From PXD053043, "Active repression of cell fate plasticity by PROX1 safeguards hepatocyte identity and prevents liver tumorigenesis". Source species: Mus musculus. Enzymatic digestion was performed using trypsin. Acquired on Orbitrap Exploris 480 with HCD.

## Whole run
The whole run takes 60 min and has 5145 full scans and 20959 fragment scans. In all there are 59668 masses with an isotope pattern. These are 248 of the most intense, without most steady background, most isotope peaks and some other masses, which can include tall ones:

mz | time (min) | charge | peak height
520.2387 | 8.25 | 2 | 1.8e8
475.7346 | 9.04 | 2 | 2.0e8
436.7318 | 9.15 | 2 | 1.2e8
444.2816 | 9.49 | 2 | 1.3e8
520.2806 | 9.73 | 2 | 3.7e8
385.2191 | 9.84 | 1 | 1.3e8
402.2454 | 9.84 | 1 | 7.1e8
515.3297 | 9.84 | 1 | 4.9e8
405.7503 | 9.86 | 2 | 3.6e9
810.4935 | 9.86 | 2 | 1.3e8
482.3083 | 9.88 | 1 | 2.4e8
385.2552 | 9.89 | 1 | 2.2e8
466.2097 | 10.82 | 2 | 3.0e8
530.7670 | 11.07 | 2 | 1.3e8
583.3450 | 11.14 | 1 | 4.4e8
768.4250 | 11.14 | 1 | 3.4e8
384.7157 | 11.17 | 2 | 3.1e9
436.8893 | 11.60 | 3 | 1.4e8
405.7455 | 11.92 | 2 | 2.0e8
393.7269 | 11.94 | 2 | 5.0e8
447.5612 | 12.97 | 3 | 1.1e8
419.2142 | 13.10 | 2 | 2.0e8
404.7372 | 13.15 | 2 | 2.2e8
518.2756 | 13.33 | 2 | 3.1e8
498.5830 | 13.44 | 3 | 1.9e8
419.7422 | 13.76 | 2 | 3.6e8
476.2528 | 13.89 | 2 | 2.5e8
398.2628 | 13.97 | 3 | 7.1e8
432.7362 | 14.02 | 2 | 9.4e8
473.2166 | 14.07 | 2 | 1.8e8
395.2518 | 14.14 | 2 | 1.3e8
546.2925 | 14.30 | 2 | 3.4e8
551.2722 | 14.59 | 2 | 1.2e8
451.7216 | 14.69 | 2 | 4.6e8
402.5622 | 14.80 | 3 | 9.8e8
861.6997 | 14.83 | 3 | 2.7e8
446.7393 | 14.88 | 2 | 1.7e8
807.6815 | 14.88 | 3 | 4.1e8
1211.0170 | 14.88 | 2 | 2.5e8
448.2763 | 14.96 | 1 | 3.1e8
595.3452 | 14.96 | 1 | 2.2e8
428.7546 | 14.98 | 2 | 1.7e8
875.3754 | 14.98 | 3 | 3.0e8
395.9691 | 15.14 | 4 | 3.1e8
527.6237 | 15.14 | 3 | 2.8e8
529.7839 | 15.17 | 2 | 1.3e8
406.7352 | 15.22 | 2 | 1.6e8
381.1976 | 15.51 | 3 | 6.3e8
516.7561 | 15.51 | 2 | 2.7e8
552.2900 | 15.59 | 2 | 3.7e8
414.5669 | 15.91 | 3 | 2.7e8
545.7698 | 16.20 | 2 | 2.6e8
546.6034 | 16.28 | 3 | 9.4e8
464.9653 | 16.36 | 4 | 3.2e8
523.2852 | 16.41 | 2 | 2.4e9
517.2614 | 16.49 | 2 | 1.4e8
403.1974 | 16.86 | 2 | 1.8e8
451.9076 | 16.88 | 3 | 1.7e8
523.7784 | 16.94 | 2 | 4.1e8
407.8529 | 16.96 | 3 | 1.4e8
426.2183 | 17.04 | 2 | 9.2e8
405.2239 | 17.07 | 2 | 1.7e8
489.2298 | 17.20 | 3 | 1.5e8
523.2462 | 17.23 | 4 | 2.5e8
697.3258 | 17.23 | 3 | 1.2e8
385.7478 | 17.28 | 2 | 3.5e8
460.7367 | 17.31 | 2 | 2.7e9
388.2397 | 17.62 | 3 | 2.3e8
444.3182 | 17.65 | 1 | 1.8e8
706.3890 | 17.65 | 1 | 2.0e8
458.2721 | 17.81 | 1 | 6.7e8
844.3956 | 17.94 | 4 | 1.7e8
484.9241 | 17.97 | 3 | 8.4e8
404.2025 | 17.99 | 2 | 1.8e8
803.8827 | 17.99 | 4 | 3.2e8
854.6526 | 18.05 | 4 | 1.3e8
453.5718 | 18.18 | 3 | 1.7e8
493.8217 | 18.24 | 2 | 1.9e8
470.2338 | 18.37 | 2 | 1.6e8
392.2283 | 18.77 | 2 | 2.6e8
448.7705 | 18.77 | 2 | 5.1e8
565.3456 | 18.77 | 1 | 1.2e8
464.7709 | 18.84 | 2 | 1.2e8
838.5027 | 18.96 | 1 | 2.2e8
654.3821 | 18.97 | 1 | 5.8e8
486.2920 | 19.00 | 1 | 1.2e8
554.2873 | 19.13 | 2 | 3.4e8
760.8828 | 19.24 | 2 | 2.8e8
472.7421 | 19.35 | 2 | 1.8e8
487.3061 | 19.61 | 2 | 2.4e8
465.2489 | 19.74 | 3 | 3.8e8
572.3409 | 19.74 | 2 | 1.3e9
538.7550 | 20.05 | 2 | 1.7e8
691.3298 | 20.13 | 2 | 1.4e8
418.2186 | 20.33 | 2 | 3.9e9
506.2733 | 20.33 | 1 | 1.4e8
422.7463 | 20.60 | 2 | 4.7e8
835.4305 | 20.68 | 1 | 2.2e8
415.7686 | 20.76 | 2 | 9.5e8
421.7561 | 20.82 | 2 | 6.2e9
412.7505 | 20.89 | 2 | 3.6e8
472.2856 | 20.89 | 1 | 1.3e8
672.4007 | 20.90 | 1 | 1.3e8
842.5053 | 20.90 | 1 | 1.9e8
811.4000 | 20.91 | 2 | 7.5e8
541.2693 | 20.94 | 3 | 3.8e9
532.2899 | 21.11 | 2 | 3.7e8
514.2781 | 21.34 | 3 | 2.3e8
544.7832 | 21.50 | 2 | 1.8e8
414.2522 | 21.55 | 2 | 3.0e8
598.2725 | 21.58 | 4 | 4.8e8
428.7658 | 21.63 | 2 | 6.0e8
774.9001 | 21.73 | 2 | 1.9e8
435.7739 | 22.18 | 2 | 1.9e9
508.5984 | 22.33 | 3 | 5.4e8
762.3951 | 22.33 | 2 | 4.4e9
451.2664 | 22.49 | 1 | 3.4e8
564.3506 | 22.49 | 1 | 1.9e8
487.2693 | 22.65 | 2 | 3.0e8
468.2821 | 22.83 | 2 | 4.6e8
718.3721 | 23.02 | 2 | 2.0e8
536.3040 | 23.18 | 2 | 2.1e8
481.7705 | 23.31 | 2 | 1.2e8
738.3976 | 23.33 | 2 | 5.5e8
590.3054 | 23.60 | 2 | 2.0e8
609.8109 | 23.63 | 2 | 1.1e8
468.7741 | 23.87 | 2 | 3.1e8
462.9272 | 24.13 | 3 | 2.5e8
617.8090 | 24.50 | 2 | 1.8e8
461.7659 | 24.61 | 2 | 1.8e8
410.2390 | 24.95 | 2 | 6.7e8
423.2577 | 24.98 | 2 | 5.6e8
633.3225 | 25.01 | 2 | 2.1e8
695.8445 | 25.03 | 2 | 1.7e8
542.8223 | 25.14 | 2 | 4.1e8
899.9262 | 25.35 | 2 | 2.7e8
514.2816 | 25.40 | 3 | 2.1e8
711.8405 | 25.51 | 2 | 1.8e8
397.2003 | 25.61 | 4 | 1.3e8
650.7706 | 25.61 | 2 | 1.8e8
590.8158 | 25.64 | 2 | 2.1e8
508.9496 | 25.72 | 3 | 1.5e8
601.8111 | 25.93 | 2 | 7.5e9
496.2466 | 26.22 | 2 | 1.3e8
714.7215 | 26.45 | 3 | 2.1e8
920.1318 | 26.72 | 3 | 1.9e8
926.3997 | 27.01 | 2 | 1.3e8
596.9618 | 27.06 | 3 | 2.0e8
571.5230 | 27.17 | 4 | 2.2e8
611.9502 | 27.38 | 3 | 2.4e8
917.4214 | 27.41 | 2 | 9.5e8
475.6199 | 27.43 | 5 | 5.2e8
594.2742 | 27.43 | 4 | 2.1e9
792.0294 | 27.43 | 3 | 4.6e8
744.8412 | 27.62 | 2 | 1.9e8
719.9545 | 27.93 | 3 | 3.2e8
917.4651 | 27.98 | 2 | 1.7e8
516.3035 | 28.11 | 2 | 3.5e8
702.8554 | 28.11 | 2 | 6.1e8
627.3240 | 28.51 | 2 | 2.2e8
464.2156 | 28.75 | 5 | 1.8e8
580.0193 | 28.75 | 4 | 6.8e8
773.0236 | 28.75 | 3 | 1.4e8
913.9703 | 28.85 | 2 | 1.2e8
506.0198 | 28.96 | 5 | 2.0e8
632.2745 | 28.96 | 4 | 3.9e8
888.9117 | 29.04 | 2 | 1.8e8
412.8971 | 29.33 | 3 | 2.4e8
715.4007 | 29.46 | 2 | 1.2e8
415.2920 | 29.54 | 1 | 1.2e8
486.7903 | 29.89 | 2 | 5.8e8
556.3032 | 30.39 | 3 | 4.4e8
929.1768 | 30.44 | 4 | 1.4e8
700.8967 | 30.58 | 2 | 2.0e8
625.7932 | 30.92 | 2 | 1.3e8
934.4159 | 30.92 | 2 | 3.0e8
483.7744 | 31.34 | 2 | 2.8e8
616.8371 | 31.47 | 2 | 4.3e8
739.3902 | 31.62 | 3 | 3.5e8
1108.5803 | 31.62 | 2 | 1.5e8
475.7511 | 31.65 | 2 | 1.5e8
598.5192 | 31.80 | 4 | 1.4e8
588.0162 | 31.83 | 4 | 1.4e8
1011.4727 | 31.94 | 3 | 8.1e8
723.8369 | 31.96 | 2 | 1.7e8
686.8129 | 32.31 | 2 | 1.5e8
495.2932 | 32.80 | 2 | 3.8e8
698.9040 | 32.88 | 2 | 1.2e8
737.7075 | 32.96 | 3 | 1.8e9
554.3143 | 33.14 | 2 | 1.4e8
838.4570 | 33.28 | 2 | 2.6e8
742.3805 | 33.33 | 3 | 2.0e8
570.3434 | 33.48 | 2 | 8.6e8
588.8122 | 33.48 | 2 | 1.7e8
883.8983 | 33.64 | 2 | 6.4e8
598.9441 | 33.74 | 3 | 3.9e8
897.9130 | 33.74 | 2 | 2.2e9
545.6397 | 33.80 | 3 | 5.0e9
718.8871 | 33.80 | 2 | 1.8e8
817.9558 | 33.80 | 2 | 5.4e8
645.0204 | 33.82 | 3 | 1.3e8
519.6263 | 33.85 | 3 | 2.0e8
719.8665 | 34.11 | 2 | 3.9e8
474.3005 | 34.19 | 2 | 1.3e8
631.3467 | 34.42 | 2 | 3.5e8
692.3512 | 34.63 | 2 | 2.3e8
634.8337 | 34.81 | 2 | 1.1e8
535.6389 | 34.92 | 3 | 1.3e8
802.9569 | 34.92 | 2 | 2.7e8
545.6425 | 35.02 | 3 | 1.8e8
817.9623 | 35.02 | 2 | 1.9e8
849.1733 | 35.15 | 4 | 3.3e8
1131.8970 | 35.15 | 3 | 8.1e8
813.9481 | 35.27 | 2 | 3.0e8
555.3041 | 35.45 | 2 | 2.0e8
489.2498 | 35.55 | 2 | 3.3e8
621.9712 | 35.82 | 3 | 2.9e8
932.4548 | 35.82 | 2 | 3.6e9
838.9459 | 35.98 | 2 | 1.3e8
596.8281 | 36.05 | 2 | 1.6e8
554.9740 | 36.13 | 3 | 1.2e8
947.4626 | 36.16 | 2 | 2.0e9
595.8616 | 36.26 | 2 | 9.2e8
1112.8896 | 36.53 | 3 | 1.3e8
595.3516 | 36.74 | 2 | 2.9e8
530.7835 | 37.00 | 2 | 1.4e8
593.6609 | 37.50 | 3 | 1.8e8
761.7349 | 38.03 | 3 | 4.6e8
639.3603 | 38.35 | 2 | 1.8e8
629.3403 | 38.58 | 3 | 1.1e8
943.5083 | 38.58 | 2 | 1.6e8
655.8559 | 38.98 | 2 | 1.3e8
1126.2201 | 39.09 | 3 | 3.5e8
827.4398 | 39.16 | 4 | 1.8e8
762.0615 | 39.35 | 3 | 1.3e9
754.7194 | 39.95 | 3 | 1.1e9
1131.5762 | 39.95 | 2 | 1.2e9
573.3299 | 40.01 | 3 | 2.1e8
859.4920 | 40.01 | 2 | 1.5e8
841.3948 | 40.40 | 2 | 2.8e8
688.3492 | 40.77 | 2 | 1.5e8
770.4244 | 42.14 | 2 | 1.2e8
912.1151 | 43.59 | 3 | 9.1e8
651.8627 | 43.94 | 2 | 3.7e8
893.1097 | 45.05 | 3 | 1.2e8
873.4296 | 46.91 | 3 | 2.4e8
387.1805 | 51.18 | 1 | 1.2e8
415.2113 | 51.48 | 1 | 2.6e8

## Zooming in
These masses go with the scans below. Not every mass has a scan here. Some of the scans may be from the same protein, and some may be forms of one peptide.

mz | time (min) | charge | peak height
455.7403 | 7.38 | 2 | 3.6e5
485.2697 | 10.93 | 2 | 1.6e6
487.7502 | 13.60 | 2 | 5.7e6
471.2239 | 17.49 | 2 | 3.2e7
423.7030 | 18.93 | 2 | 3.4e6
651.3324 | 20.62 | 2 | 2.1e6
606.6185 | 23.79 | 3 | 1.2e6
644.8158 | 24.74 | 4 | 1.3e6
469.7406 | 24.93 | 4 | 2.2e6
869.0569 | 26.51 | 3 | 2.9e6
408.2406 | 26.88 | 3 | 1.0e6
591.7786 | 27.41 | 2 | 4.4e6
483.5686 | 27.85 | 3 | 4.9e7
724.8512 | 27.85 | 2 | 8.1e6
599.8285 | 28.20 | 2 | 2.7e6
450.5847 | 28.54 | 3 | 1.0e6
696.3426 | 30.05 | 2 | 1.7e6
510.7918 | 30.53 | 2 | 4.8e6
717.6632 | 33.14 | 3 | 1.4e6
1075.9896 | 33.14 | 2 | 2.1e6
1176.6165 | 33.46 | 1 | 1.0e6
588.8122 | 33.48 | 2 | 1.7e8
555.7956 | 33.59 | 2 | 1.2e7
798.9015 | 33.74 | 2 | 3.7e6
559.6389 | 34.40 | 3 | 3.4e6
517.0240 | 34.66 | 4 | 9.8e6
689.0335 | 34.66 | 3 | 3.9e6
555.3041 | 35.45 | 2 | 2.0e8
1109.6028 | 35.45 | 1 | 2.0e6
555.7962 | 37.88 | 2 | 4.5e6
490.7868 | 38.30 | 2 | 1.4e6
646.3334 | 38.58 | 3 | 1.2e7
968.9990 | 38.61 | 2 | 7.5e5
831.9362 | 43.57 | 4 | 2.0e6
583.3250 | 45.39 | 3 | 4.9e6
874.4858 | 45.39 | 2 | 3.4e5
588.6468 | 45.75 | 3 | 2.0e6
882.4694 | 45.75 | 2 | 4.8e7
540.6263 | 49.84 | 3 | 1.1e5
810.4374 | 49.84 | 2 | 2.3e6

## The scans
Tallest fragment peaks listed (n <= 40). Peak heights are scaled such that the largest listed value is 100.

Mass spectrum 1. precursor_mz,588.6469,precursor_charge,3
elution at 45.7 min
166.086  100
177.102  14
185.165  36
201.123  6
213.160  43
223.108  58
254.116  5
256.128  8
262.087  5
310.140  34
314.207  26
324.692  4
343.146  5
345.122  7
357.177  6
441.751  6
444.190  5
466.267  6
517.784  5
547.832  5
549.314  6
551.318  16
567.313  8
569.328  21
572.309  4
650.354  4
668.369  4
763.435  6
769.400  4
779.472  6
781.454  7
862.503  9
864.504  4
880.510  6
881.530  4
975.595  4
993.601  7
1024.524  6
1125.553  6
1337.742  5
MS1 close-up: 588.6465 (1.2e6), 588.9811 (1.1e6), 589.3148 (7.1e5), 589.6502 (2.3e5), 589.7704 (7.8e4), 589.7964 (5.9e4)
Peak labels:
ion	m/z
y1	166.086
y2	223.108
y3	310.140
b2	213.160
b3	314.207
b8	779.472
b9	880.510
b10	993.601
b9-H2O	862.503
b10-H2O	975.595
a2	185.165
internal VT	201.123
internal TPG	256.128
internal TC[Carbamidomethyl]	262.087
internal PTPGL	466.267
internal PTPGLT	567.313
Matches:
  LVTPTPGLTLTC[Carbamidomethyl]TVSGF, probability 0.85
  LVTPTGPLTLTC[Carbamidomethyl]TVSGF, probability 0.15
The order of two neighbouring residues is in doubt.

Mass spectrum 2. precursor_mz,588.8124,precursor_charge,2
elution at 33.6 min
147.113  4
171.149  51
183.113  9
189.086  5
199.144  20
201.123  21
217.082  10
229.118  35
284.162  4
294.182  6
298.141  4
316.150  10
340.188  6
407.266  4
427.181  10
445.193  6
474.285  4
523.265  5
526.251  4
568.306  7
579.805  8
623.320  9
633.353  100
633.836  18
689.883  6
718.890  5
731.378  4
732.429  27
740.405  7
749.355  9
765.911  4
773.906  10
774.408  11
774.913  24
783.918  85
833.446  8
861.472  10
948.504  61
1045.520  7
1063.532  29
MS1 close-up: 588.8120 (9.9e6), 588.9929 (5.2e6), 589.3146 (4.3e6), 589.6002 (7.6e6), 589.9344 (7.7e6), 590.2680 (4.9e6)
Peak labels:
ion	m/z
y1	147.113
y2	294.182
y3	407.266
y6	732.429
y7	861.472
y8	948.504
y9	1063.532
b2	229.118
b3	316.150
b4	445.193
y9-H2O	1045.520
y9-H2O(2+)	523.265
b3-H2O	298.141
b4-H2O	427.181
b5-H2O	526.251
a2	201.123
precursor-H2O(2+)	579.805
internal SE-CO	189.086
internal SE	217.082
internal PEI	340.188
Matches:
  LDSEVPEIFK, probability 0.99
Protein: Prospero homeobox protein 1 (Prox1, P48437)

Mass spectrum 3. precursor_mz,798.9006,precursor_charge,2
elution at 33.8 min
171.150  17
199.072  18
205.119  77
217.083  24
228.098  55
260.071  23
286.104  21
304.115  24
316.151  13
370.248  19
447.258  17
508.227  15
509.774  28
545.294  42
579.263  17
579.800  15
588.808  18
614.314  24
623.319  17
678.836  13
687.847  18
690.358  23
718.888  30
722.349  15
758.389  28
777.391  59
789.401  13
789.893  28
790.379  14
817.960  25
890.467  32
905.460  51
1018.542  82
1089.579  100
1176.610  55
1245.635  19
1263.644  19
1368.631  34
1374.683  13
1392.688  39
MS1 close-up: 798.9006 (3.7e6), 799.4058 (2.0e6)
Peak labels:
ion	m/z
y2	205.119
y5	508.227
y6	579.263
b4	370.248
b7	758.389
b8	905.460
b9	1018.542
b9(2+)	509.774
b10	1089.579
b10(2+)	545.294
b11	1176.610
b11(2+)	588.808
b12	1263.644
b13	1392.688
y3-H2O	316.151
b11-H2O(2+)	579.800
b12-H2O	1245.635
b12-H2O(2+)	623.319
b13-H2O	1374.683
b13-H2O(2+)	687.847
precursor-H2O(2+)	789.893
internal SE-H2O	199.072
internal SE	217.083
internal SSE-H2O	286.104
internal SSE	304.115
Matches:
  KAAVQMEFLASSESV, probability 0.99
Protein: Solute carrier family 2, facilitated glucose transporter member 2 (Slc2a2, P14246)

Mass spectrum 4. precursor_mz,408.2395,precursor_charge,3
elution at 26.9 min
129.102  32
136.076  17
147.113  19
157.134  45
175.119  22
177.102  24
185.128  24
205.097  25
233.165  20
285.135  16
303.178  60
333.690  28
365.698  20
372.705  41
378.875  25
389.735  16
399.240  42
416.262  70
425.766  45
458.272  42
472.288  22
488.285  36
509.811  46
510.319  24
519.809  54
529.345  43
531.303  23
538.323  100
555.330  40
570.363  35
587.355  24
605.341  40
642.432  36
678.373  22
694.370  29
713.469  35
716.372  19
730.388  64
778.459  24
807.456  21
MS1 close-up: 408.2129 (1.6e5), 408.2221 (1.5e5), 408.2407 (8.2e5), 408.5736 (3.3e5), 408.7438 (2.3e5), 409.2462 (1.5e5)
Peak labels:
ion	m/z
y1	175.119
y3	303.178
y4	416.262
y5	529.345
y6	642.432
y7	713.469
y8(2+)	425.766
y10(2+)	509.811
y11(2+)	538.323
b2	205.097
b7	694.370
b8	807.456
y4-NH3	399.240
a2	177.102
internal AL-CO	157.134
internal AL	185.128
Matches:
  FGPAHALIIAGR, probability 0.99
Protein: Solute carrier family 2, facilitated glucose transporter member 2 (Slc2a2, P14246)

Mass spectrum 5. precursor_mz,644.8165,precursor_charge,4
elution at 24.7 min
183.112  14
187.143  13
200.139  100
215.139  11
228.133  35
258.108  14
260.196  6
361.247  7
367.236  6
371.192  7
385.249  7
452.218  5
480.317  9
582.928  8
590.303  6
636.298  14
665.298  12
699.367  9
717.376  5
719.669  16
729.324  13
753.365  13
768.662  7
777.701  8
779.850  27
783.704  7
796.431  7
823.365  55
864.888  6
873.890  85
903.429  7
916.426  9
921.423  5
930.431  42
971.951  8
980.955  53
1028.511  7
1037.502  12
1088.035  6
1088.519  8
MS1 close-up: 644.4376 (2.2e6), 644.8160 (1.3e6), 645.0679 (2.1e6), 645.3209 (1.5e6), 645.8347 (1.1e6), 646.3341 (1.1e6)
Peak labels:
ion	m/z
y10(2+)	665.298
y11(2+)	729.324
y12(2+)	779.850
y13(2+)	823.365
y14(2+)	873.890
y14(3+)	582.928
y15(2+)	930.431
y16(2+)	980.955
y17(2+)	1037.502
y20(3+)	783.704
b2	228.133
b7	717.376
y14-H2O(2+)	864.888
y15-H2O(2+)	921.423
y16-H2O(2+)	971.951
b7-H2O	699.367
a2	200.139
internal TL-CO	187.143
internal TL	215.139
Matches:
  NLSSTLTLTSTQYNSHKEYTC[Carbamidomethyl]K, probability 0.90

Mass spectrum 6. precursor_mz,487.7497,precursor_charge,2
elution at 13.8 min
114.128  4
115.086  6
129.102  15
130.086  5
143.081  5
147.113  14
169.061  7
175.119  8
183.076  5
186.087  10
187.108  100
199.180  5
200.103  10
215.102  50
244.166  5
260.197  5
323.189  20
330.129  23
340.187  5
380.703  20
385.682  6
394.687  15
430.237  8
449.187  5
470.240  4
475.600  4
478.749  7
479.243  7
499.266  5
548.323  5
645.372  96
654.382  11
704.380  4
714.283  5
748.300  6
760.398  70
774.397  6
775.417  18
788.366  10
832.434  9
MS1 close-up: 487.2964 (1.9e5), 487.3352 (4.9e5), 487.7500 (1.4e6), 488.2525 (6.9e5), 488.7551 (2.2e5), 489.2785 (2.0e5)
Peak labels:
ion	m/z
y1	147.113
y4	548.323
y5	645.372
y5(2+)	323.189
y6	760.398
y6(2+)	380.703
y7(2+)	430.237
b2	215.102
b3	330.129
y1-H2O	129.102
y1-NH3	130.086
a2	187.108
precursor-H2O(2+)	478.749
internal PSWK	499.266
Matches:
  DVDPSWKK, probability 0.99
Protein: Prospero homeobox protein 1 (Prox1, P48437)

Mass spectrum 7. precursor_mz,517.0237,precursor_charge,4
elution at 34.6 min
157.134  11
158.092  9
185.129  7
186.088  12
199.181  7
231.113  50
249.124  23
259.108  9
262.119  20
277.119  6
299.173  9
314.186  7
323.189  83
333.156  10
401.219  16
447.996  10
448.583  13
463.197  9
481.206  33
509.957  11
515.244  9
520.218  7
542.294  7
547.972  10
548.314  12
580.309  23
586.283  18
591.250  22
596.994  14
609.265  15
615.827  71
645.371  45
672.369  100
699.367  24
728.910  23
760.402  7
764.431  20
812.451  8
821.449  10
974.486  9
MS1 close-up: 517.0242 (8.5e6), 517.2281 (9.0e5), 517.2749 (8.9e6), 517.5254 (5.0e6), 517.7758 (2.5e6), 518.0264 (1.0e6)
Against scan 6, this peptide measures about 1090.58 Da heavier. The peaks in common include scan 6's y4, y5, y5(2+) and y6.
Peak labels:
ion	m/z
y4	548.314
y5	645.371
y5(2+)	323.189
y6	760.402
y8	974.486
y10(2+)	580.309
y11(2+)	615.827
y12(2+)	672.369
y12(3+)	448.583
y13(2+)	728.910
y14(2+)	764.431
y14(3+)	509.957
y15(2+)	821.449
y15(3+)	547.972
y16(3+)	596.994
y16(4+)	447.996
b2	277.119
b5	609.265
y5-H2O(2+)	314.186
y15-H2O(2+)	812.451
b2-H2O	259.108
b4-H2O	520.218
b5-H2O	591.250
a2	249.124
internal AI-CO	157.134
internal NA-CO	158.092
internal AI	185.129
internal NA	186.088
internal FN	262.119
internal NAI	299.173
internal FNA	333.156
Matches:
  EFFNAIIAGKDVDPSWKK, probability 0.99
Protein: Prospero homeobox protein 1 (Prox1, P48437)

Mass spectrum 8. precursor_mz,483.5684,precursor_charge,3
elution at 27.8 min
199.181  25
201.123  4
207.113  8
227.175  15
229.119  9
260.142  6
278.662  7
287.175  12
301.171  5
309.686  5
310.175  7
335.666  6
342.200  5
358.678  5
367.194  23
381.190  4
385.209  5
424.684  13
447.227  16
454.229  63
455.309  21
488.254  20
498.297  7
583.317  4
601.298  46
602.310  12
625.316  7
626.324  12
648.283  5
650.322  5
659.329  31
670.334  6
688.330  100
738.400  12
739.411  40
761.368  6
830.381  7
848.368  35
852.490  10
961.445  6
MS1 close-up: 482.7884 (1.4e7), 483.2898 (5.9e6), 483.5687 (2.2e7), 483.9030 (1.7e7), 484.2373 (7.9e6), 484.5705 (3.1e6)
Peak labels:
ion	m/z
y2	310.175
y3	367.194
y4	454.229
y5	601.298
y6	688.330
y7	848.368
y7(2+)	424.684
y8	961.445
y11(2+)	659.329
b2	260.142
b4	488.254
b5(2+)	301.171
b6	761.368
b6(2+)	381.190
y6-H2O(2+)	335.666
y11-H2O(2+)	650.322
internal VE-CO	201.123
internal VE	229.119
internal VEL	342.200
Matches:
  MKVELC[Carbamidomethyl]SFSGYK, probability 0.99
Protein: Large ribosomal subunit protein eL24 (Rpl24, Q8BP67)

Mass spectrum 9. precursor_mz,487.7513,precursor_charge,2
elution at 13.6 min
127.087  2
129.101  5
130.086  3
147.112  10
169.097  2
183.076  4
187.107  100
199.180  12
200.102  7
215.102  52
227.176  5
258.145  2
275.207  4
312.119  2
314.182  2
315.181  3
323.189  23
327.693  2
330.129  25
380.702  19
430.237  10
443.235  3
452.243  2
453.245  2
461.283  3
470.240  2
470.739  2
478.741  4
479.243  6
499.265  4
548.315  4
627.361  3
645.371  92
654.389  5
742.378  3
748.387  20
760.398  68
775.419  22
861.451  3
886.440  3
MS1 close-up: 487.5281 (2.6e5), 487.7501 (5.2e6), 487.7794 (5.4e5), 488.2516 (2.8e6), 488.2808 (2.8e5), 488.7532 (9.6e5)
The same precursor as scan 6 and at about the same time. The peaks in common include scan 6's b3, y1, y4, y5, y5(2+), y6, y6(2+) and y7(2+).
Peak labels:
ion	m/z
y1	147.112
y2	275.207
y3	461.283
y4	548.315
y5	645.371
y5(2+)	323.189
y6	760.398
y6(2+)	380.702
y7(2+)	430.237
b2	215.102
b3	330.129
y1-H2O	129.101
y1-NH3	130.086
y5-H2O	627.361
y5-H2O(2+)	314.182
b3-H2O	312.119
a2	187.107
precursor-H2O(2+)	478.741
internal WK	315.181
internal PSWK	499.265
Matches:
  DVDPSWKK, probability 0.99
Protein: Prospero homeobox protein 1 (Prox1, P48437)

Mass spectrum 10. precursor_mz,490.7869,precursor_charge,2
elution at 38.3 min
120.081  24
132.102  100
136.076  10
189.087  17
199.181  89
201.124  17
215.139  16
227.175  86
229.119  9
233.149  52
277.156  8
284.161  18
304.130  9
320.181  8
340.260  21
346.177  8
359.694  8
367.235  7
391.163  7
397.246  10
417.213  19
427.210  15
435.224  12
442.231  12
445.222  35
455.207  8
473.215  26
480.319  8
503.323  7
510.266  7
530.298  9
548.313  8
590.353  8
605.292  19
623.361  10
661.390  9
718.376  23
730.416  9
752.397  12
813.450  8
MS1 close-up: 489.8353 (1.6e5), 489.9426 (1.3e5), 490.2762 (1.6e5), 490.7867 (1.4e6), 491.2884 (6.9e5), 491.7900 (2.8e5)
Peak labels:
ion	m/z
y1	132.102
y2	233.149
y3	320.181
b2	227.175
b3	340.260
b4	503.323
b5	590.353
b6	661.390
y2-H2O	215.139
b7-H2O	730.416
a2	199.181
internal ST	189.087
internal IY	277.156
internal IYSA	435.224
imm Y	136.076
Matches:
  LLIYSASTL, probability 0.99

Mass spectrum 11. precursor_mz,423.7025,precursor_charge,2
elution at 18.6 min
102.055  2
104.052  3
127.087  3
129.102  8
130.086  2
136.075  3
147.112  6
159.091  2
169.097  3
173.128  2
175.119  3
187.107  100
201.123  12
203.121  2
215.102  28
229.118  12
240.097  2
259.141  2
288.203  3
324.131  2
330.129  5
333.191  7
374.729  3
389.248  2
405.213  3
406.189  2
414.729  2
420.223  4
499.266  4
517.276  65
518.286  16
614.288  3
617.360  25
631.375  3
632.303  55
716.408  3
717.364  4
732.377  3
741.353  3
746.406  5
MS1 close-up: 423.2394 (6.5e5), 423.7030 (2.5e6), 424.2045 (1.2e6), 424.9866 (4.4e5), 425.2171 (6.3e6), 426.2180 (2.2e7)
Relative to scan 6, this peptide measures about 128.09 Da lighter. The peaks in common include scan 6's b2, b3 and y1. Moved by the same mass, divided by the ion's charge: scan 6's y4 to 420.223 (y3 here), y5 to 517.276 (y4 here), y5(2+) to 259.141 (y4(2+) here), y6 to 632.303 (y5 here).
Peak labels:
ion	m/z
y1	147.112
y2	333.191
y3	420.223
y4	517.276
y4(2+)	259.141
y5	632.303
b2	215.102
b3	330.129
y1-H2O	129.102
y1-NH3	130.086
y4-H2O	499.266
y5-H2O	614.288
a2	187.107
imm W	159.091
Matches:
  DVDPSWK, probability 0.99
Protein: Prospero homeobox protein 1 (Prox1, P48437)

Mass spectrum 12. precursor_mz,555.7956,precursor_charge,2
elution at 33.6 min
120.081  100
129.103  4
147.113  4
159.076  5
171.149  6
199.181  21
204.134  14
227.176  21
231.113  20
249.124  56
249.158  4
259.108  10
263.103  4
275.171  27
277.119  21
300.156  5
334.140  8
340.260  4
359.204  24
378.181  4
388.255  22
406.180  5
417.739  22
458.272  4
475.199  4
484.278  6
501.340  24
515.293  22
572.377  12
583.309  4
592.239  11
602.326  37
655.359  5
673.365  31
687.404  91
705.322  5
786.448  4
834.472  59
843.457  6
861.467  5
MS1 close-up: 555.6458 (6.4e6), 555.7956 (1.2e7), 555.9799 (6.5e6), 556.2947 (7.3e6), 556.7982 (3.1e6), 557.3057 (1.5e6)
Peak labels:
ion	m/z
y1	147.113
y2	204.134
y3	275.171
y4	388.255
y5	501.340
y6	572.377
y7	687.404
y8	834.472
y8(2+)	417.739
b2	277.119
y1-H2O	129.103
b2-H2O	259.108
b3-H2O	406.180
b5-H2O	592.239
b6-H2O	705.322
a2	249.124
internal II-CO	199.181
internal II	227.176
internal FN[Deamidated]	263.103
internal N[Deamidated]AI	300.156
internal FN[Deamidated]A	334.140
imm F	120.081
Matches:
  EFFN[Deamidated]AIIAGK, probability 0.99
Protein: Prospero homeobox protein 1 (Prox1, P48437)

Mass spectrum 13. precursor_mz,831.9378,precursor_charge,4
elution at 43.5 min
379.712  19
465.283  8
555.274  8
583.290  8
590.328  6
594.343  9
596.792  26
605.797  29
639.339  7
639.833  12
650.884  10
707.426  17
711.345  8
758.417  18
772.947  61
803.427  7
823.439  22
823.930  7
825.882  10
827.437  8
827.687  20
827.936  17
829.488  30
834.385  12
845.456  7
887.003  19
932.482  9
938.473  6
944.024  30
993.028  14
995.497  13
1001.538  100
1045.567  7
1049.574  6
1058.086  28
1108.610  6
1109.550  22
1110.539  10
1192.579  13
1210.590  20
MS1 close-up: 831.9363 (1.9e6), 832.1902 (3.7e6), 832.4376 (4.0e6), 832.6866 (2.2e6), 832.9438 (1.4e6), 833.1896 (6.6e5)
Peak labels: -
Matches: unknown

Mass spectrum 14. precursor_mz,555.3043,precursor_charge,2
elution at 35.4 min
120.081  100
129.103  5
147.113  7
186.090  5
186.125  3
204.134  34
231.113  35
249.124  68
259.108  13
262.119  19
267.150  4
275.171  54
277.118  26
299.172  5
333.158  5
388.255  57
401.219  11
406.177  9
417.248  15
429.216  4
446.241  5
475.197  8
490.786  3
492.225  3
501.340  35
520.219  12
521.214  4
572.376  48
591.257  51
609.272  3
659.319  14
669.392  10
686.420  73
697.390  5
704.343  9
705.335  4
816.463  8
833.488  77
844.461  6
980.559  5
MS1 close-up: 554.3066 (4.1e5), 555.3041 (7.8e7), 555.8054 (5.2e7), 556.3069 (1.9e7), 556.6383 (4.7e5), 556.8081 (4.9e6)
Against scan 12, the neutral mass is about 0.98 Da lighter. The peaks in common include that scan's b2, y1, y2, y3, y4, y5 and y6. Shifted by that mass, divided by the ion's charge: that scan's y7 to 686.420, y8 to 833.488, y8(2+) to 417.248.
Peak labels:
ion	m/z
y1	147.113
y2	204.134
y3	275.171
y4	388.255
y5	501.340
y6	572.376
y7	686.420
y8	833.488
y8(2+)	417.248
y9	980.559
y9(2+)	490.786
b2	277.118
b5	609.272
y1-H2O	129.103
y2-H2O	186.125
y7-NH3	669.392
y8-NH3	816.463
b2-H2O	259.108
b3-H2O	406.177
b4-H2O	520.219
b5-H2O	591.257
b6-H2O	704.343
a2	249.124
internal FN	262.119
internal NAI	299.172
internal FNA	333.158
internal FNAI	446.241
imm F	120.081
Matches:
  EFFNAIIAGK, probability 0.99
Protein: Prospero homeobox protein 1 (Prox1, P48437)

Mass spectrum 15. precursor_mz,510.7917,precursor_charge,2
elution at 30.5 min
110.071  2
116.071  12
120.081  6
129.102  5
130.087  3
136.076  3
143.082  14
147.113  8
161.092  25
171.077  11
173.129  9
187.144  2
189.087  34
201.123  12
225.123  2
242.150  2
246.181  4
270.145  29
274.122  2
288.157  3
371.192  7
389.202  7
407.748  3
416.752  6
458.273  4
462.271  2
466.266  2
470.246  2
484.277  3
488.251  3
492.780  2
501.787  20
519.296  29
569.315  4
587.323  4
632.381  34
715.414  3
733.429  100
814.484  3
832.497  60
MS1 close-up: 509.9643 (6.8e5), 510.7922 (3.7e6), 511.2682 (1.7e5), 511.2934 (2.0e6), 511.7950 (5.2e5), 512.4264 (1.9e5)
Peak labels:
ion	m/z
y1	147.113
y2	246.181
y4	519.296
y5	632.381
y6	733.429
b2	201.123
b3	288.157
b4	389.202
y1-H2O	129.102
y1-NH3	130.087
y6-H2O	715.414
b3-H2O	270.145
b4-H2O	371.192
b5-H2O	484.277
a2	173.129
precursor-H2O(2+)	501.787
internal ST-CO	161.092
internal ST-H2O	171.077
internal ST	189.087
internal TLSW	488.251
Matches:
  LSSTLSWVK, probability 0.99
Protein: Ecotropic viral integration site 5 protein (Evi5, P97366)

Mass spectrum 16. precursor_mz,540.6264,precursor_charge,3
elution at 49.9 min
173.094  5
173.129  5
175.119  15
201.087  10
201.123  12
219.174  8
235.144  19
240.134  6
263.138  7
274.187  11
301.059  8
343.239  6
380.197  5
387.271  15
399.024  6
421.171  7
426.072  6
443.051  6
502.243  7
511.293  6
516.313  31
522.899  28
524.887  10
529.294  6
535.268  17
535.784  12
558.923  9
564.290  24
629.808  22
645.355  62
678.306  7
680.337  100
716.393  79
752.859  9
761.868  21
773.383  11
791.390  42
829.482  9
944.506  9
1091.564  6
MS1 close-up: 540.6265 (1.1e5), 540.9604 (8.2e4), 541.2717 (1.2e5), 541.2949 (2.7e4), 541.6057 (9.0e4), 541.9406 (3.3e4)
Peak labels:
ion	m/z
y1	175.119
y2	274.187
y3	387.271
y4	516.313
y5	645.355
y6	716.393
y7	829.482
y8	944.506
y9	1091.564
b2	201.123
b6	529.294
b8	791.390
b3-H2O	240.134
b6-H2O	511.293
b8-H2O	773.383
a2	173.129
internal AE	201.087
internal SAFD	421.171
Matches:
  LSGLSAFDIAEELVR, probability 0.99
Protein: Methyl-CpG-binding domain protein 3 (Mbd3, Q9Z2D8)

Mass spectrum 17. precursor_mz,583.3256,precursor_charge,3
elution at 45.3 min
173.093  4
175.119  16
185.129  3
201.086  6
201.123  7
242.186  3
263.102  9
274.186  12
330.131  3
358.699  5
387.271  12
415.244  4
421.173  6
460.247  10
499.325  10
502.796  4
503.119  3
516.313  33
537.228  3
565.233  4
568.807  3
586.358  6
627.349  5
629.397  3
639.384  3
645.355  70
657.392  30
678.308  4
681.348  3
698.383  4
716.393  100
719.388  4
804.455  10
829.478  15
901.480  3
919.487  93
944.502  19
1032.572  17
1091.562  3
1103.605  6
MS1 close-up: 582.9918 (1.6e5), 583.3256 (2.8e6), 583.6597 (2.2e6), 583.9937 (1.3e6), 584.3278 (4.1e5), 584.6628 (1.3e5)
Relative to scan 16, the neutral mass is about 128.10 Da heavier. Shared peaks include scan 16's y2, y3, y4, y5, y6, y7, y8 and y9. Shifted by that mass: that scan's b6 to 657.392 (b7 here), b8 to 919.487 (b9 here).
Peak labels:
ion	m/z
y1	175.119
y2	274.186
y3	387.271
y4	516.313
y5	645.355
y6	716.393
y6(2+)	358.699
y7	829.478
y7(2+)	415.244
y8	944.502
y9	1091.562
b2	242.186
b5	499.325
b6	586.358
b7	657.392
b8	804.455
b9	919.487
b9(2+)	460.247
b10	1032.572
b11	1103.605
b13(2+)	681.348
y5-H2O	627.349
y6-H2O	698.383
b7-H2O	639.384
b9-H2O	901.480
a7	629.397
internal AE-CO	173.093
internal IA	185.129
internal AE	201.086
internal LS	201.123
internal FD	263.102
internal AEE	330.131
internal SAFD	421.173
Matches:
  KLSGLSAFDIAEELVR, probability 0.99
Protein: Methyl-CpG-binding domain protein 3 (Mbd3, Q9Z2D8)

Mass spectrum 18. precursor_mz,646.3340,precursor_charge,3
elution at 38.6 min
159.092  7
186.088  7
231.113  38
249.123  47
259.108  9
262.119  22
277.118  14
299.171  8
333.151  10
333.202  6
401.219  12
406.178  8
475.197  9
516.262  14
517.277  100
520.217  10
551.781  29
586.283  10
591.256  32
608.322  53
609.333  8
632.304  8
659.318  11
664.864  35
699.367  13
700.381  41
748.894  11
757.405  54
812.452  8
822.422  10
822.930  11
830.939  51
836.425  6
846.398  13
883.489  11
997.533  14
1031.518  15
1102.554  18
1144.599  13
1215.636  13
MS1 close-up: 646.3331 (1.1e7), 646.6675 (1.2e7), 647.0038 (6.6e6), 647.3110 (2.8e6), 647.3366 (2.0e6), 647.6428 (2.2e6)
Against scan 7, the neutral mass is about 128.09 Da lighter. The peaks in common include that scan's b2. Moved by the same mass, divided by the ion's charge: scan 7's y5 to 517.277 (y4 here), y6 to 632.304 (y5 here), y8 to 846.398 (y7 here), y10(2+) to 516.262 (y9(2+) here), y11(2+) to 551.781 (y10(2+) here).
Peak labels:
ion	m/z
y4	517.277
y5	632.304
y7	846.398
y9	1031.518
y9(2+)	516.262
y10	1102.554
y10(2+)	551.781
y11	1215.636
y11(2+)	608.322
y12(2+)	664.864
y13(2+)	700.381
y14(2+)	757.405
y15(2+)	830.939
b2	277.118
y14-NH3(2+)	748.894
y15-NH3(2+)	822.422
b2-H2O	259.108
b3-H2O	406.178
b4-H2O	520.217
b5-H2O	591.256
a2	249.123
internal NA	186.088
internal FN	262.119
internal NAI	299.171
imm W	159.092
y15-NH3(2+) M+1	822.930
Matches:
  EFFNAIIAGKDVDPSWK, probability 0.99
Protein: Prospero homeobox protein 1 (Prox1, P48437)

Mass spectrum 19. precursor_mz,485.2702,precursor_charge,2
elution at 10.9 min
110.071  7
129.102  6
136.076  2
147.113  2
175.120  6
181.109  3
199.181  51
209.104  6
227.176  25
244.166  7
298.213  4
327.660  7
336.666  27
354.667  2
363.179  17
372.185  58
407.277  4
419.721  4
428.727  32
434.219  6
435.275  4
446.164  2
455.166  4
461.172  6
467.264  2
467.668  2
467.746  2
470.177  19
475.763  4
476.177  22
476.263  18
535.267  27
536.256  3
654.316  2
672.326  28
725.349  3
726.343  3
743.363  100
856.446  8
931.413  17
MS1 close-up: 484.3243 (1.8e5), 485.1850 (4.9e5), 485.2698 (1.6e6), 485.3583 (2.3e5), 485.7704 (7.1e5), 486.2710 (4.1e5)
Peak labels:
ion	m/z
y1	175.120
y3	434.219
y4	535.267
y5	672.326
y5(2+)	336.666
y6	743.363
y6(2+)	372.185
y7	856.446
y7(2+)	428.727
b2	227.176
b3	298.213
b4	435.275
y5-H2O	654.316
y5-H2O(2+)	327.660
y6-H2O	725.349
y6-NH3	726.343
y6-H2O(2+)	363.179
y7-H2O(2+)	419.721
a2	199.181
a4	407.277
precursor-H2O(2+)	476.263
internal AH-CO	181.109
internal AH	209.104
imm H	110.071
Matches:
  IIAHTQMR, probability 0.99
Protein: Large ribosomal subunit protein uL3 (Rpl3, P27659)

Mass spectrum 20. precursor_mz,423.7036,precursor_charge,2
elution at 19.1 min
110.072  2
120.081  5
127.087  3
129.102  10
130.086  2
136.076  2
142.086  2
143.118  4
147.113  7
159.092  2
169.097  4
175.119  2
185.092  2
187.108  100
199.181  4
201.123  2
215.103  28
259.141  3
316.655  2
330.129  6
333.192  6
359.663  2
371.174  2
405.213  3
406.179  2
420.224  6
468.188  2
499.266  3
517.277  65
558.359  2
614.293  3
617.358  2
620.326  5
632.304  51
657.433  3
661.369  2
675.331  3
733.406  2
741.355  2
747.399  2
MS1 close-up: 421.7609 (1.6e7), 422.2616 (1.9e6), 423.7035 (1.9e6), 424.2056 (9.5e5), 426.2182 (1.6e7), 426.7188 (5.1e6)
The same precursor as scan 11. The peaks in common include that scan's b2, b3, y1, y2, y3, y4, y4(2+) and y5.
Peak labels:
ion	m/z
y1	147.113
y2	333.192
y3	420.224
y4	517.277
y4(2+)	259.141
y5	632.304
y5(2+)	316.655
b2	215.103
b3	330.129
y1-H2O	129.102
y1-NH3	130.086
y4-H2O	499.266
y5-H2O	614.293
a2	187.108
internal PS	185.092
internal PSW	371.174
imm W	159.092
Matches:
  DVDPSWK, probability 0.99
Protein: Prospero homeobox protein 1 (Prox1, P48437)

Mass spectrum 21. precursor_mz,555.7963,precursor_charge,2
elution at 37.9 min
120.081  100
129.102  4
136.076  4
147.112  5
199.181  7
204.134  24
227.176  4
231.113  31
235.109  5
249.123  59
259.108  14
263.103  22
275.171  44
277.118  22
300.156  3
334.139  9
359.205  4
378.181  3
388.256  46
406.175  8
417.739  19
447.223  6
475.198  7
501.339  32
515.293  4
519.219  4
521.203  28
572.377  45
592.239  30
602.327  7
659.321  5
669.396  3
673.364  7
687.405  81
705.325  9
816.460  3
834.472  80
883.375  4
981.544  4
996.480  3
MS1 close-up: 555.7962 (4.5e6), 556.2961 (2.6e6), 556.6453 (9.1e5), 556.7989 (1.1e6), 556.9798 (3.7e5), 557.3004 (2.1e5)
Same precursor as scan 12, but 4 min later. The peaks in common include that scan's y2, y3, y4, y5, y6, y7, y8 and y8(2+).
Peak labels:
ion	m/z
y1	147.112
y2	204.134
y3	275.171
y4	388.256
y5	501.339
y6	572.377
y7	687.405
y8	834.472
y8(2+)	417.739
y9	981.544
b2	277.118
y1-H2O	129.102
b2-H2O	259.108
b3-H2O	406.175
b4-H2O	521.203
b5-H2O	592.239
b6-H2O	705.325
a2	249.123
internal II-CO	199.181
internal II	227.176
internal FN[Deamidated]-CO	235.109
internal FN[Deamidated]	263.103
internal N[Deamidated]AI	300.156
internal FN[Deamidated]A	334.139
internal FN[Deamidated]AI	447.223
imm F	120.081
Matches:
  EFFN[Deamidated]AIIAGK, probability 0.99
Protein: Prospero homeobox protein 1 (Prox1, P48437)

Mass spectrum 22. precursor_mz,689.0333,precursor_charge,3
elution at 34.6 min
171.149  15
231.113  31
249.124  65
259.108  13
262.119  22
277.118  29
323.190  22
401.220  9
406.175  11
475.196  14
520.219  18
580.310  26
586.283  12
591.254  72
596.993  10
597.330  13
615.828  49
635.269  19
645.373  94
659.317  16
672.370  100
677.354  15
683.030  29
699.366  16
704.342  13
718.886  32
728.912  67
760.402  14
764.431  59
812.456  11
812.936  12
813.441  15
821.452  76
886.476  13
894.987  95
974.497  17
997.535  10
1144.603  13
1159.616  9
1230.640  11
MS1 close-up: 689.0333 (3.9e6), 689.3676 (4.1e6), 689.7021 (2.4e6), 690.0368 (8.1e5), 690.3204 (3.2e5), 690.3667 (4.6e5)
The same neutral mass as scan 7, in a different charge state and at about the same time. The peaks in common include that scan's y8, y10(2+), y11(2+), y12(2+), y13(2+), y14(2+), y15(2+) and y16(3+).
Peak labels:
ion	m/z
y5	645.373
y5(2+)	323.190
y6	760.402
y8	974.497
y10	1159.616
y10(2+)	580.310
y11	1230.640
y11(2+)	615.828
y12(2+)	672.370
y13(2+)	728.912
y14(2+)	764.431
y15(2+)	821.452
y16(2+)	894.987
y16(3+)	596.993
b2	277.118
y15-NH3(2+)	812.936
y16-NH3(2+)	886.476
b2-H2O	259.108
b3-H2O	406.175
b4-H2O	520.219
b5-H2O	591.254
b6-H2O	704.342
a2	249.124
precursor-H2O(3+)	683.030
internal FN	262.119
y16(3+) M+1	597.330
y15-NH3(2+) M+1	813.441
Matches:
  EFFNAIIAGKDVDPSWKK, probability 0.99
Protein: Prospero homeobox protein 1 (Prox1, P48437)

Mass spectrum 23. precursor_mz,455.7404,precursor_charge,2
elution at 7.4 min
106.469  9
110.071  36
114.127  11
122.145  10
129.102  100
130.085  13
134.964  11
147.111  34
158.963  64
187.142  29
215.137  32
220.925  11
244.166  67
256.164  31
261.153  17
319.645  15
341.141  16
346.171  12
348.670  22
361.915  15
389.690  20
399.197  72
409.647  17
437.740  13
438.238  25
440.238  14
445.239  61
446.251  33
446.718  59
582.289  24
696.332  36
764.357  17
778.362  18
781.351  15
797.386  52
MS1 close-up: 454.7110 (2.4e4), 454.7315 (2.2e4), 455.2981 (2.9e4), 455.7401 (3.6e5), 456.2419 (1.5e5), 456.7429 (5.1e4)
Peak labels:
ion	m/z
y1	147.111
y2	261.153
y4	445.239
y5	582.289
y6	696.332
y6(2+)	348.670
y7	797.386
y7(2+)	399.197
b2	215.137
b7	764.357
y1-H2O	129.102
y1-NH3	130.085
a2	187.142
imm H	110.071
Matches:
  ITNHPSNK, probability 0.99
Protein: Methyl-CpG-binding domain protein 3 (Mbd3, Q9Z2D8)

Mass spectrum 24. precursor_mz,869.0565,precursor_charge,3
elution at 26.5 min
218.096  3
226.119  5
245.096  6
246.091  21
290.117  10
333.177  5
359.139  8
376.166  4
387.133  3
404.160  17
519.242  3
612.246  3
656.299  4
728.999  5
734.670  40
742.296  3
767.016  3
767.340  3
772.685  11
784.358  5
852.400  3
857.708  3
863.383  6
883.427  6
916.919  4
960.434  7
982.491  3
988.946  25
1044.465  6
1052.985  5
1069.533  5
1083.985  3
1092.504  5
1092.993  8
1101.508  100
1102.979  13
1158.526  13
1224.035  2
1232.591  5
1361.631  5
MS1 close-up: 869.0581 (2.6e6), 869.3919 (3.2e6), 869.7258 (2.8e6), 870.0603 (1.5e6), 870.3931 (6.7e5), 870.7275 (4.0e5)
Peak labels: -
Matches: unassigned

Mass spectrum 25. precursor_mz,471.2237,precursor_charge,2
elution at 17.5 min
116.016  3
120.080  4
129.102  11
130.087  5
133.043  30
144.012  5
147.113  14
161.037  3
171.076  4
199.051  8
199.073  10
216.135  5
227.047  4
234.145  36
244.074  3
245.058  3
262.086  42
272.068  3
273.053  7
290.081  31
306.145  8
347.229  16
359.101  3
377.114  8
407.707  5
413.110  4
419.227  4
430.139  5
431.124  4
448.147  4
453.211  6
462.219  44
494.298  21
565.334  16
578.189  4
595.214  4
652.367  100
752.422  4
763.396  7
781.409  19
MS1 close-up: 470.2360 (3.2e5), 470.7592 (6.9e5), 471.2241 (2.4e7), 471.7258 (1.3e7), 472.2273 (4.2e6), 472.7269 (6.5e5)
Peak labels:
ion	m/z
y1	147.113
y2	234.145
y3	347.229
y4	494.298
y5	565.334
y6	652.367
y7	781.409
b2	290.081
b3	377.114
b4	448.147
b5	595.214
y1-H2O	129.102
y1-NH3	130.087
y2-H2O	216.135
y7-H2O	763.396
b2-H2O	272.068
b3-H2O	359.101
b4-H2O	430.139
a1	133.043
a2	262.086
precursor-H2O(2+)	462.219
internal SAF	306.145
internal SAFL	419.227
imm F	120.080
Matches:
  C[Carbamidomethyl]ESAFLSK, probability 0.99
Protein: Large ribosomal subunit protein eL24 (Rpl24, Q8BP67)

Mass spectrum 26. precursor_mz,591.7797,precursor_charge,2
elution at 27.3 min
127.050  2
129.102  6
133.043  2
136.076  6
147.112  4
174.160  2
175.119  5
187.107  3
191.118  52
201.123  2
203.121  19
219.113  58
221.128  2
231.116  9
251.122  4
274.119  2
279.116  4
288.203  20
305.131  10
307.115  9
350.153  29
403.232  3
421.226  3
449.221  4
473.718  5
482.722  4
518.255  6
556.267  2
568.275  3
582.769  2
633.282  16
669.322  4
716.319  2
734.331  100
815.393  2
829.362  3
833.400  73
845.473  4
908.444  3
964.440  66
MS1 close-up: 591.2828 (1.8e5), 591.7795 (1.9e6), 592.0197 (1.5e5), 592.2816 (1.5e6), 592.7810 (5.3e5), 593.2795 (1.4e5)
Peak labels:
ion	m/z
y1	175.119
y2	288.203
y3	403.232
y4	518.255
y5	633.282
y6	734.331
y7	833.400
y8	964.440
y8(2+)	482.722
b2	219.113
b3	350.153
b4	449.221
y6-H2O	716.319
y7-H2O	815.393
y8-H2O(2+)	473.718
a2	191.118
a4	421.226
precursor-H2O(2+)	582.769
internal VT	201.123
internal MV-CO	203.121
internal MV	231.116
internal FM-CO	251.122
internal FM	279.116
Matches:
  AFMVTDDDIR, probability 0.99
Protein: Methyl-CpG-binding domain protein 3 (Mbd3, Q9Z2D8)

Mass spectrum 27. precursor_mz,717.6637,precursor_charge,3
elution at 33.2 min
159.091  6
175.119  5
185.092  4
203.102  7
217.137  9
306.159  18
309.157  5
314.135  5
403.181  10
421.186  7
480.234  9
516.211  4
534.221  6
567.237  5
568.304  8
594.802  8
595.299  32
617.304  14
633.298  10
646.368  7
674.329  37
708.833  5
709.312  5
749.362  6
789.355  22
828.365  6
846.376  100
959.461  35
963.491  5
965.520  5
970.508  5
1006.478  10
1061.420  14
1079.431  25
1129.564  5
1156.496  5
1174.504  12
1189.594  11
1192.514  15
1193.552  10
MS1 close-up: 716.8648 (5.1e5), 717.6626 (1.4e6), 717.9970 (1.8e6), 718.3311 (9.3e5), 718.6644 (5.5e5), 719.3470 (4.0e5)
Peak labels:
ion	m/z
y1	175.119
y2	306.159
y3	421.186
y5	617.304
y5(2+)	309.157
y6	674.329
y7	789.355
y8	846.376
y9	959.461
y9(2+)	480.234
y11	1129.564
b2	203.102
b4	403.181
b5	534.221
b12	1079.431
b13	1192.514
y8-H2O	828.365
b2-H2O	185.092
b3-H2O	314.135
b5-H2O	516.211
b12-H2O	1061.420
b13-H2O	1174.504
Matches:
  TTEAMGTGSGEGLLGDGPVDMR, probability 0.99
Protein: Transcriptional repressor p66 alpha (Gatad2a, Q8CHY6)

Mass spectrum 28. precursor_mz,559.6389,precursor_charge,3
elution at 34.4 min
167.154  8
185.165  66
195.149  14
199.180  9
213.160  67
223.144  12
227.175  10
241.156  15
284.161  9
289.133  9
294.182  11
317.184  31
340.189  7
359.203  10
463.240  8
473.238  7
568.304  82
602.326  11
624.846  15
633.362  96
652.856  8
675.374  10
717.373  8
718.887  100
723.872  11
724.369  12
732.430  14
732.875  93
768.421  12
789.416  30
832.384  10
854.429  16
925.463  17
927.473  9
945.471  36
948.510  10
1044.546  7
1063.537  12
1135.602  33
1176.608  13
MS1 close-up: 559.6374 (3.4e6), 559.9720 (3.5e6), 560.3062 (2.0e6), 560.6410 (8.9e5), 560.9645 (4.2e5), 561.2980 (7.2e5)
Relative to scan 2, the neutral mass is about 500.28 Da heavier. Shared peaks include that scan's y2, y6, y8 and y9. Moved by the same mass: scan 2's b4 to 945.471 (b8 here).
Peak labels:
ion	m/z
y2	294.182
y5	633.362
y5(2+)	317.184
y6	732.430
y8	948.510
y9	1063.537
y10	1176.608
y11(2+)	652.856
y12(2+)	732.875
y13(2+)	789.416
b2	213.160
b8	945.471
b8(2+)	473.238
b9	1044.546
y12-H2O(2+)	723.872
y12-NH3(2+)	724.369
b2-H2O	195.149
b8-H2O	927.473
a2	185.165
internal C[Carbamidomethyl]K	289.133
internal PEI	340.189
Matches:
  VIC[Carbamidomethyl]KLDSEVPEIFK, probability 0.99
Protein: Prospero homeobox protein 1 (Prox1, P48437)

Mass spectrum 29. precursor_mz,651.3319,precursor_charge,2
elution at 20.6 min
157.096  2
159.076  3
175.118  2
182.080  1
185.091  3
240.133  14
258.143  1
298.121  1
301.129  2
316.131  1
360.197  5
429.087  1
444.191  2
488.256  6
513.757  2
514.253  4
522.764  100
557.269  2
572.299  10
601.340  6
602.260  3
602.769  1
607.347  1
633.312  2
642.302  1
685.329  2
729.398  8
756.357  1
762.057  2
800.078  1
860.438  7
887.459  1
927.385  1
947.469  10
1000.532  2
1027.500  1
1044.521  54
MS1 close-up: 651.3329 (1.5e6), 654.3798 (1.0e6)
Peak labels:
ion	m/z
y1	175.118
y3	360.197
y4	488.256
y5	601.340
y6	729.398
y7	860.438
y8	947.469
y9	1044.521
y9(2+)	522.764
y10(2+)	572.299
b2	159.076
b3	258.143
y9-NH3	1027.500
y9-H2O(2+)	513.757
y9-NH3(2+)	514.253
b3-H2O	240.133
internal PS-CO	157.096
internal PS	185.091
internal PSM-H2O	298.121
internal PSM	316.131
internal PSMQ	444.191
internal PSMQI	557.269
internal PSMQIQ	685.329
Matches:
  ASVPSMQIQGQR, probability 0.99
Protein: Transcriptional repressor p66 alpha (Gatad2a, Q8CHY6)

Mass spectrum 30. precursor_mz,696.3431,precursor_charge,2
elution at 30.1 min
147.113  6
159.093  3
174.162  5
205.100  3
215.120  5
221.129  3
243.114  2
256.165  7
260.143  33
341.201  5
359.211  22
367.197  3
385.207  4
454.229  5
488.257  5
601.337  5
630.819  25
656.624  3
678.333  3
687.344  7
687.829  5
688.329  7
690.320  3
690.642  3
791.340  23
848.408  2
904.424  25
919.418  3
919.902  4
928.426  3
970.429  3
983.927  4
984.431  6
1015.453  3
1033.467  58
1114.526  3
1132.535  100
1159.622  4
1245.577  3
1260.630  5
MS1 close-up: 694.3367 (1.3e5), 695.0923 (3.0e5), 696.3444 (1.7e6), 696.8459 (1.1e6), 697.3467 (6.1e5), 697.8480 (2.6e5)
Relative to scan 8, this peptide measures about 57.01 Da lighter. The peaks in common include that scan's b2, b4, y3, y4 and y6. Shifted by that mass, divided by the ion's charge: that scan's y7 to 791.340, y8 to 904.424, y11(2+) to 630.819.
Peak labels:
ion	m/z
y1	147.113
y3	367.197
y4	454.229
y6	688.329
y7	791.340
y8	904.424
y9	1033.467
y10	1132.535
y11	1260.630
y11(2+)	630.819
b2	260.143
b3	359.211
b4	488.257
b5	601.337
y9-H2O	1015.453
y10-H2O	1114.526
b2-NH3	243.114
b3-H2O	341.201
precursor-NH3(2+)	687.829
Matches:
  MKVELCSFSGYK, probability 0.99
Protein: Large ribosomal subunit protein eL24 (Rpl24, Q8BP67)

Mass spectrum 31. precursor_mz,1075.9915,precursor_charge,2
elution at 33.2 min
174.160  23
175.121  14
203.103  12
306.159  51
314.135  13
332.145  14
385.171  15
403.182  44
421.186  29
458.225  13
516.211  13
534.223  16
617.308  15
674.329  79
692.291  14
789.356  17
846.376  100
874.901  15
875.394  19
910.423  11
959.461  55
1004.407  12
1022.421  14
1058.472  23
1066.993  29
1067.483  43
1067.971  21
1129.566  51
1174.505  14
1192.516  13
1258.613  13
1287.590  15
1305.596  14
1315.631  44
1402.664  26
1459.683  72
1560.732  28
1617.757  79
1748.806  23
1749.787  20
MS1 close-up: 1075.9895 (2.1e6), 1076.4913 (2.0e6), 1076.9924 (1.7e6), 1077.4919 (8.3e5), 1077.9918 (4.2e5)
The same neutral mass as scan 27, in a different charge state and at about the same time. Shared peaks include scan 27's y2, y3, y5, y6, y7, y8, y9 and y11.
Peak labels:
ion	m/z
y1	175.121
y2	306.159
y3	421.186
y5	617.308
y6	674.329
y7	789.356
y8	846.376
y9	959.461
y11	1129.566
y12	1258.613
y13	1315.631
y14	1402.664
y15	1459.683
y16	1560.732
y17	1617.757
y18	1748.806
y18(2+)	874.901
y19(2+)	910.423
b2	203.103
b3	332.145
b4	403.182
b5	534.223
b7	692.291
b13	1192.516
b14	1305.596
b3-H2O	314.135
b4-H2O	385.171
b5-H2O	516.211
b11-H2O	1004.407
b13-H2O	1174.505
b14-H2O	1287.590
precursor-NH3(2+)	1067.483
Matches:
  TTEAMGTGSGEGLLGDGPVDMR, probability 0.99
Protein: Transcriptional repressor p66 alpha (Gatad2a, Q8CHY6)

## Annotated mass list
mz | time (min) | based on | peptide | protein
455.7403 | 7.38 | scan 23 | ITNHPSNK | Mbd3
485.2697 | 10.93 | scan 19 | IIAHTQMR | Rpl3
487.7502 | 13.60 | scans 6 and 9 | DVDPSWKK | Prox1
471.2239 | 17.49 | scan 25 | C[Carbamidomethyl]ESAFLSK | Rpl24
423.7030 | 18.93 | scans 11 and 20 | DVDPSWK | Prox1
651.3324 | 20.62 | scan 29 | ASVPSMQIQGQR | Gatad2a
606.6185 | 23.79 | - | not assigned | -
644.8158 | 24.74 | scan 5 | NLSSTLTLTSTQYNSHKEYTC[Carbamidomethyl]K | -
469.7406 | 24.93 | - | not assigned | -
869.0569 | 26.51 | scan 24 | not assigned | -
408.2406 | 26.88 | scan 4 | FGPAHALIIAGR | Slc2a2
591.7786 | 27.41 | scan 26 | AFMVTDDDIR | Mbd3
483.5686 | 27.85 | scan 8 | MKVELC[Carbamidomethyl]SFSGYK | Rpl24
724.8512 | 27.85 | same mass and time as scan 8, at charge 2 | MKVELC[Carbamidomethyl]SFSGYK | Rpl24
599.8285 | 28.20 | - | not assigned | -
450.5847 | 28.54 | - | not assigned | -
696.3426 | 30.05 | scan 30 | MKVELCSFSGYK | Rpl24
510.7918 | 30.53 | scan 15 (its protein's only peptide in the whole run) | LSSTLSWVK | Evi5 (rests on one peptide)
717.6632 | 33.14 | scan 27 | TTEAMGTGSGEGLLGDGPVDMR | Gatad2a
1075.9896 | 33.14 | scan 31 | TTEAMGTGSGEGLLGDGPVDMR | Gatad2a
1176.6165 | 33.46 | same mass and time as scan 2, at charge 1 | LDSEVPEIFK | Prox1
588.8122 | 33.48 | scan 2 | LDSEVPEIFK | Prox1
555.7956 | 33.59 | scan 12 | EFFN[Deamidated]AIIAGK | Prox1
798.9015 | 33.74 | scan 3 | KAAVQMEFLASSESV | Slc2a2
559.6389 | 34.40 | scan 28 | VIC[Carbamidomethyl]KLDSEVPEIFK | Prox1
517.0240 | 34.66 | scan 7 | EFFNAIIAGKDVDPSWKK | Prox1
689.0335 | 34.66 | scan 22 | EFFNAIIAGKDVDPSWKK | Prox1
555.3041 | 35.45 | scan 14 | EFFNAIIAGK | Prox1
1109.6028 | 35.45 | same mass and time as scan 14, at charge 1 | EFFNAIIAGK | Prox1
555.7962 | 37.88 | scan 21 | EFFN[Deamidated]AIIAGK | Prox1
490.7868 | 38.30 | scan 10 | LLIYSASTL | -
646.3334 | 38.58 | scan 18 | EFFNAIIAGKDVDPSWK | Prox1
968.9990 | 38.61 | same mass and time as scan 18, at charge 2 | EFFNAIIAGKDVDPSWK | Prox1
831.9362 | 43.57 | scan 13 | not assigned | -
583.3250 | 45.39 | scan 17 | KLSGLSAFDIAEELVR | Mbd3
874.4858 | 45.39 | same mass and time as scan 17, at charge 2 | KLSGLSAFDIAEELVR | Mbd3
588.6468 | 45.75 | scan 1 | LVTPTPGLTLTC[Carbamidomethyl]TVSGF | -
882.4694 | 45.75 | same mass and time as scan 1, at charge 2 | LVTPTPGLTLTC[Carbamidomethyl]TVSGF | -
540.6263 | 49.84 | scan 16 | LSGLSAFDIAEELVR | Mbd3
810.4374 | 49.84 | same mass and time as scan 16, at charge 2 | LSGLSAFDIAEELVR | Mbd3

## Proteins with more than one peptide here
- Scans 2, 6, 7, 9, 11, 12, 14, 18, 20, 21, 22 and 28: 7 peptides of Prospero homeobox protein 1 (Prox1, P48437). These scans cover residues 691-708 and 713-726 of its 737 residues.
- Scans 3 and 4: 2 peptides of Solute carrier family 2, facilitated glucose transporter member 2 (Slc2a2, P14246). These scans cover residues 146-157 and 509-523 of its 523 residues.
- Scans 8, 25 and 30: 2 peptides of Large ribosomal subunit protein eL24 (Rpl24, Q8BP67). These scans cover residues 1-12 and 36-43 of its 157 residues.
- Scans 16, 17, 23 and 26: 4 peptides of Methyl-CpG-binding domain protein 3 (Mbd3, Q9Z2D8). These scans cover residues 115-122, 142-157 and 217-226 of its 285 residues.
- Scans 27, 29 and 31: 2 peptides of Transcriptional repressor p66 alpha (Gatad2a, Q8CHY6). These scans cover residues 61-82 and 269-280 of its 629 residues.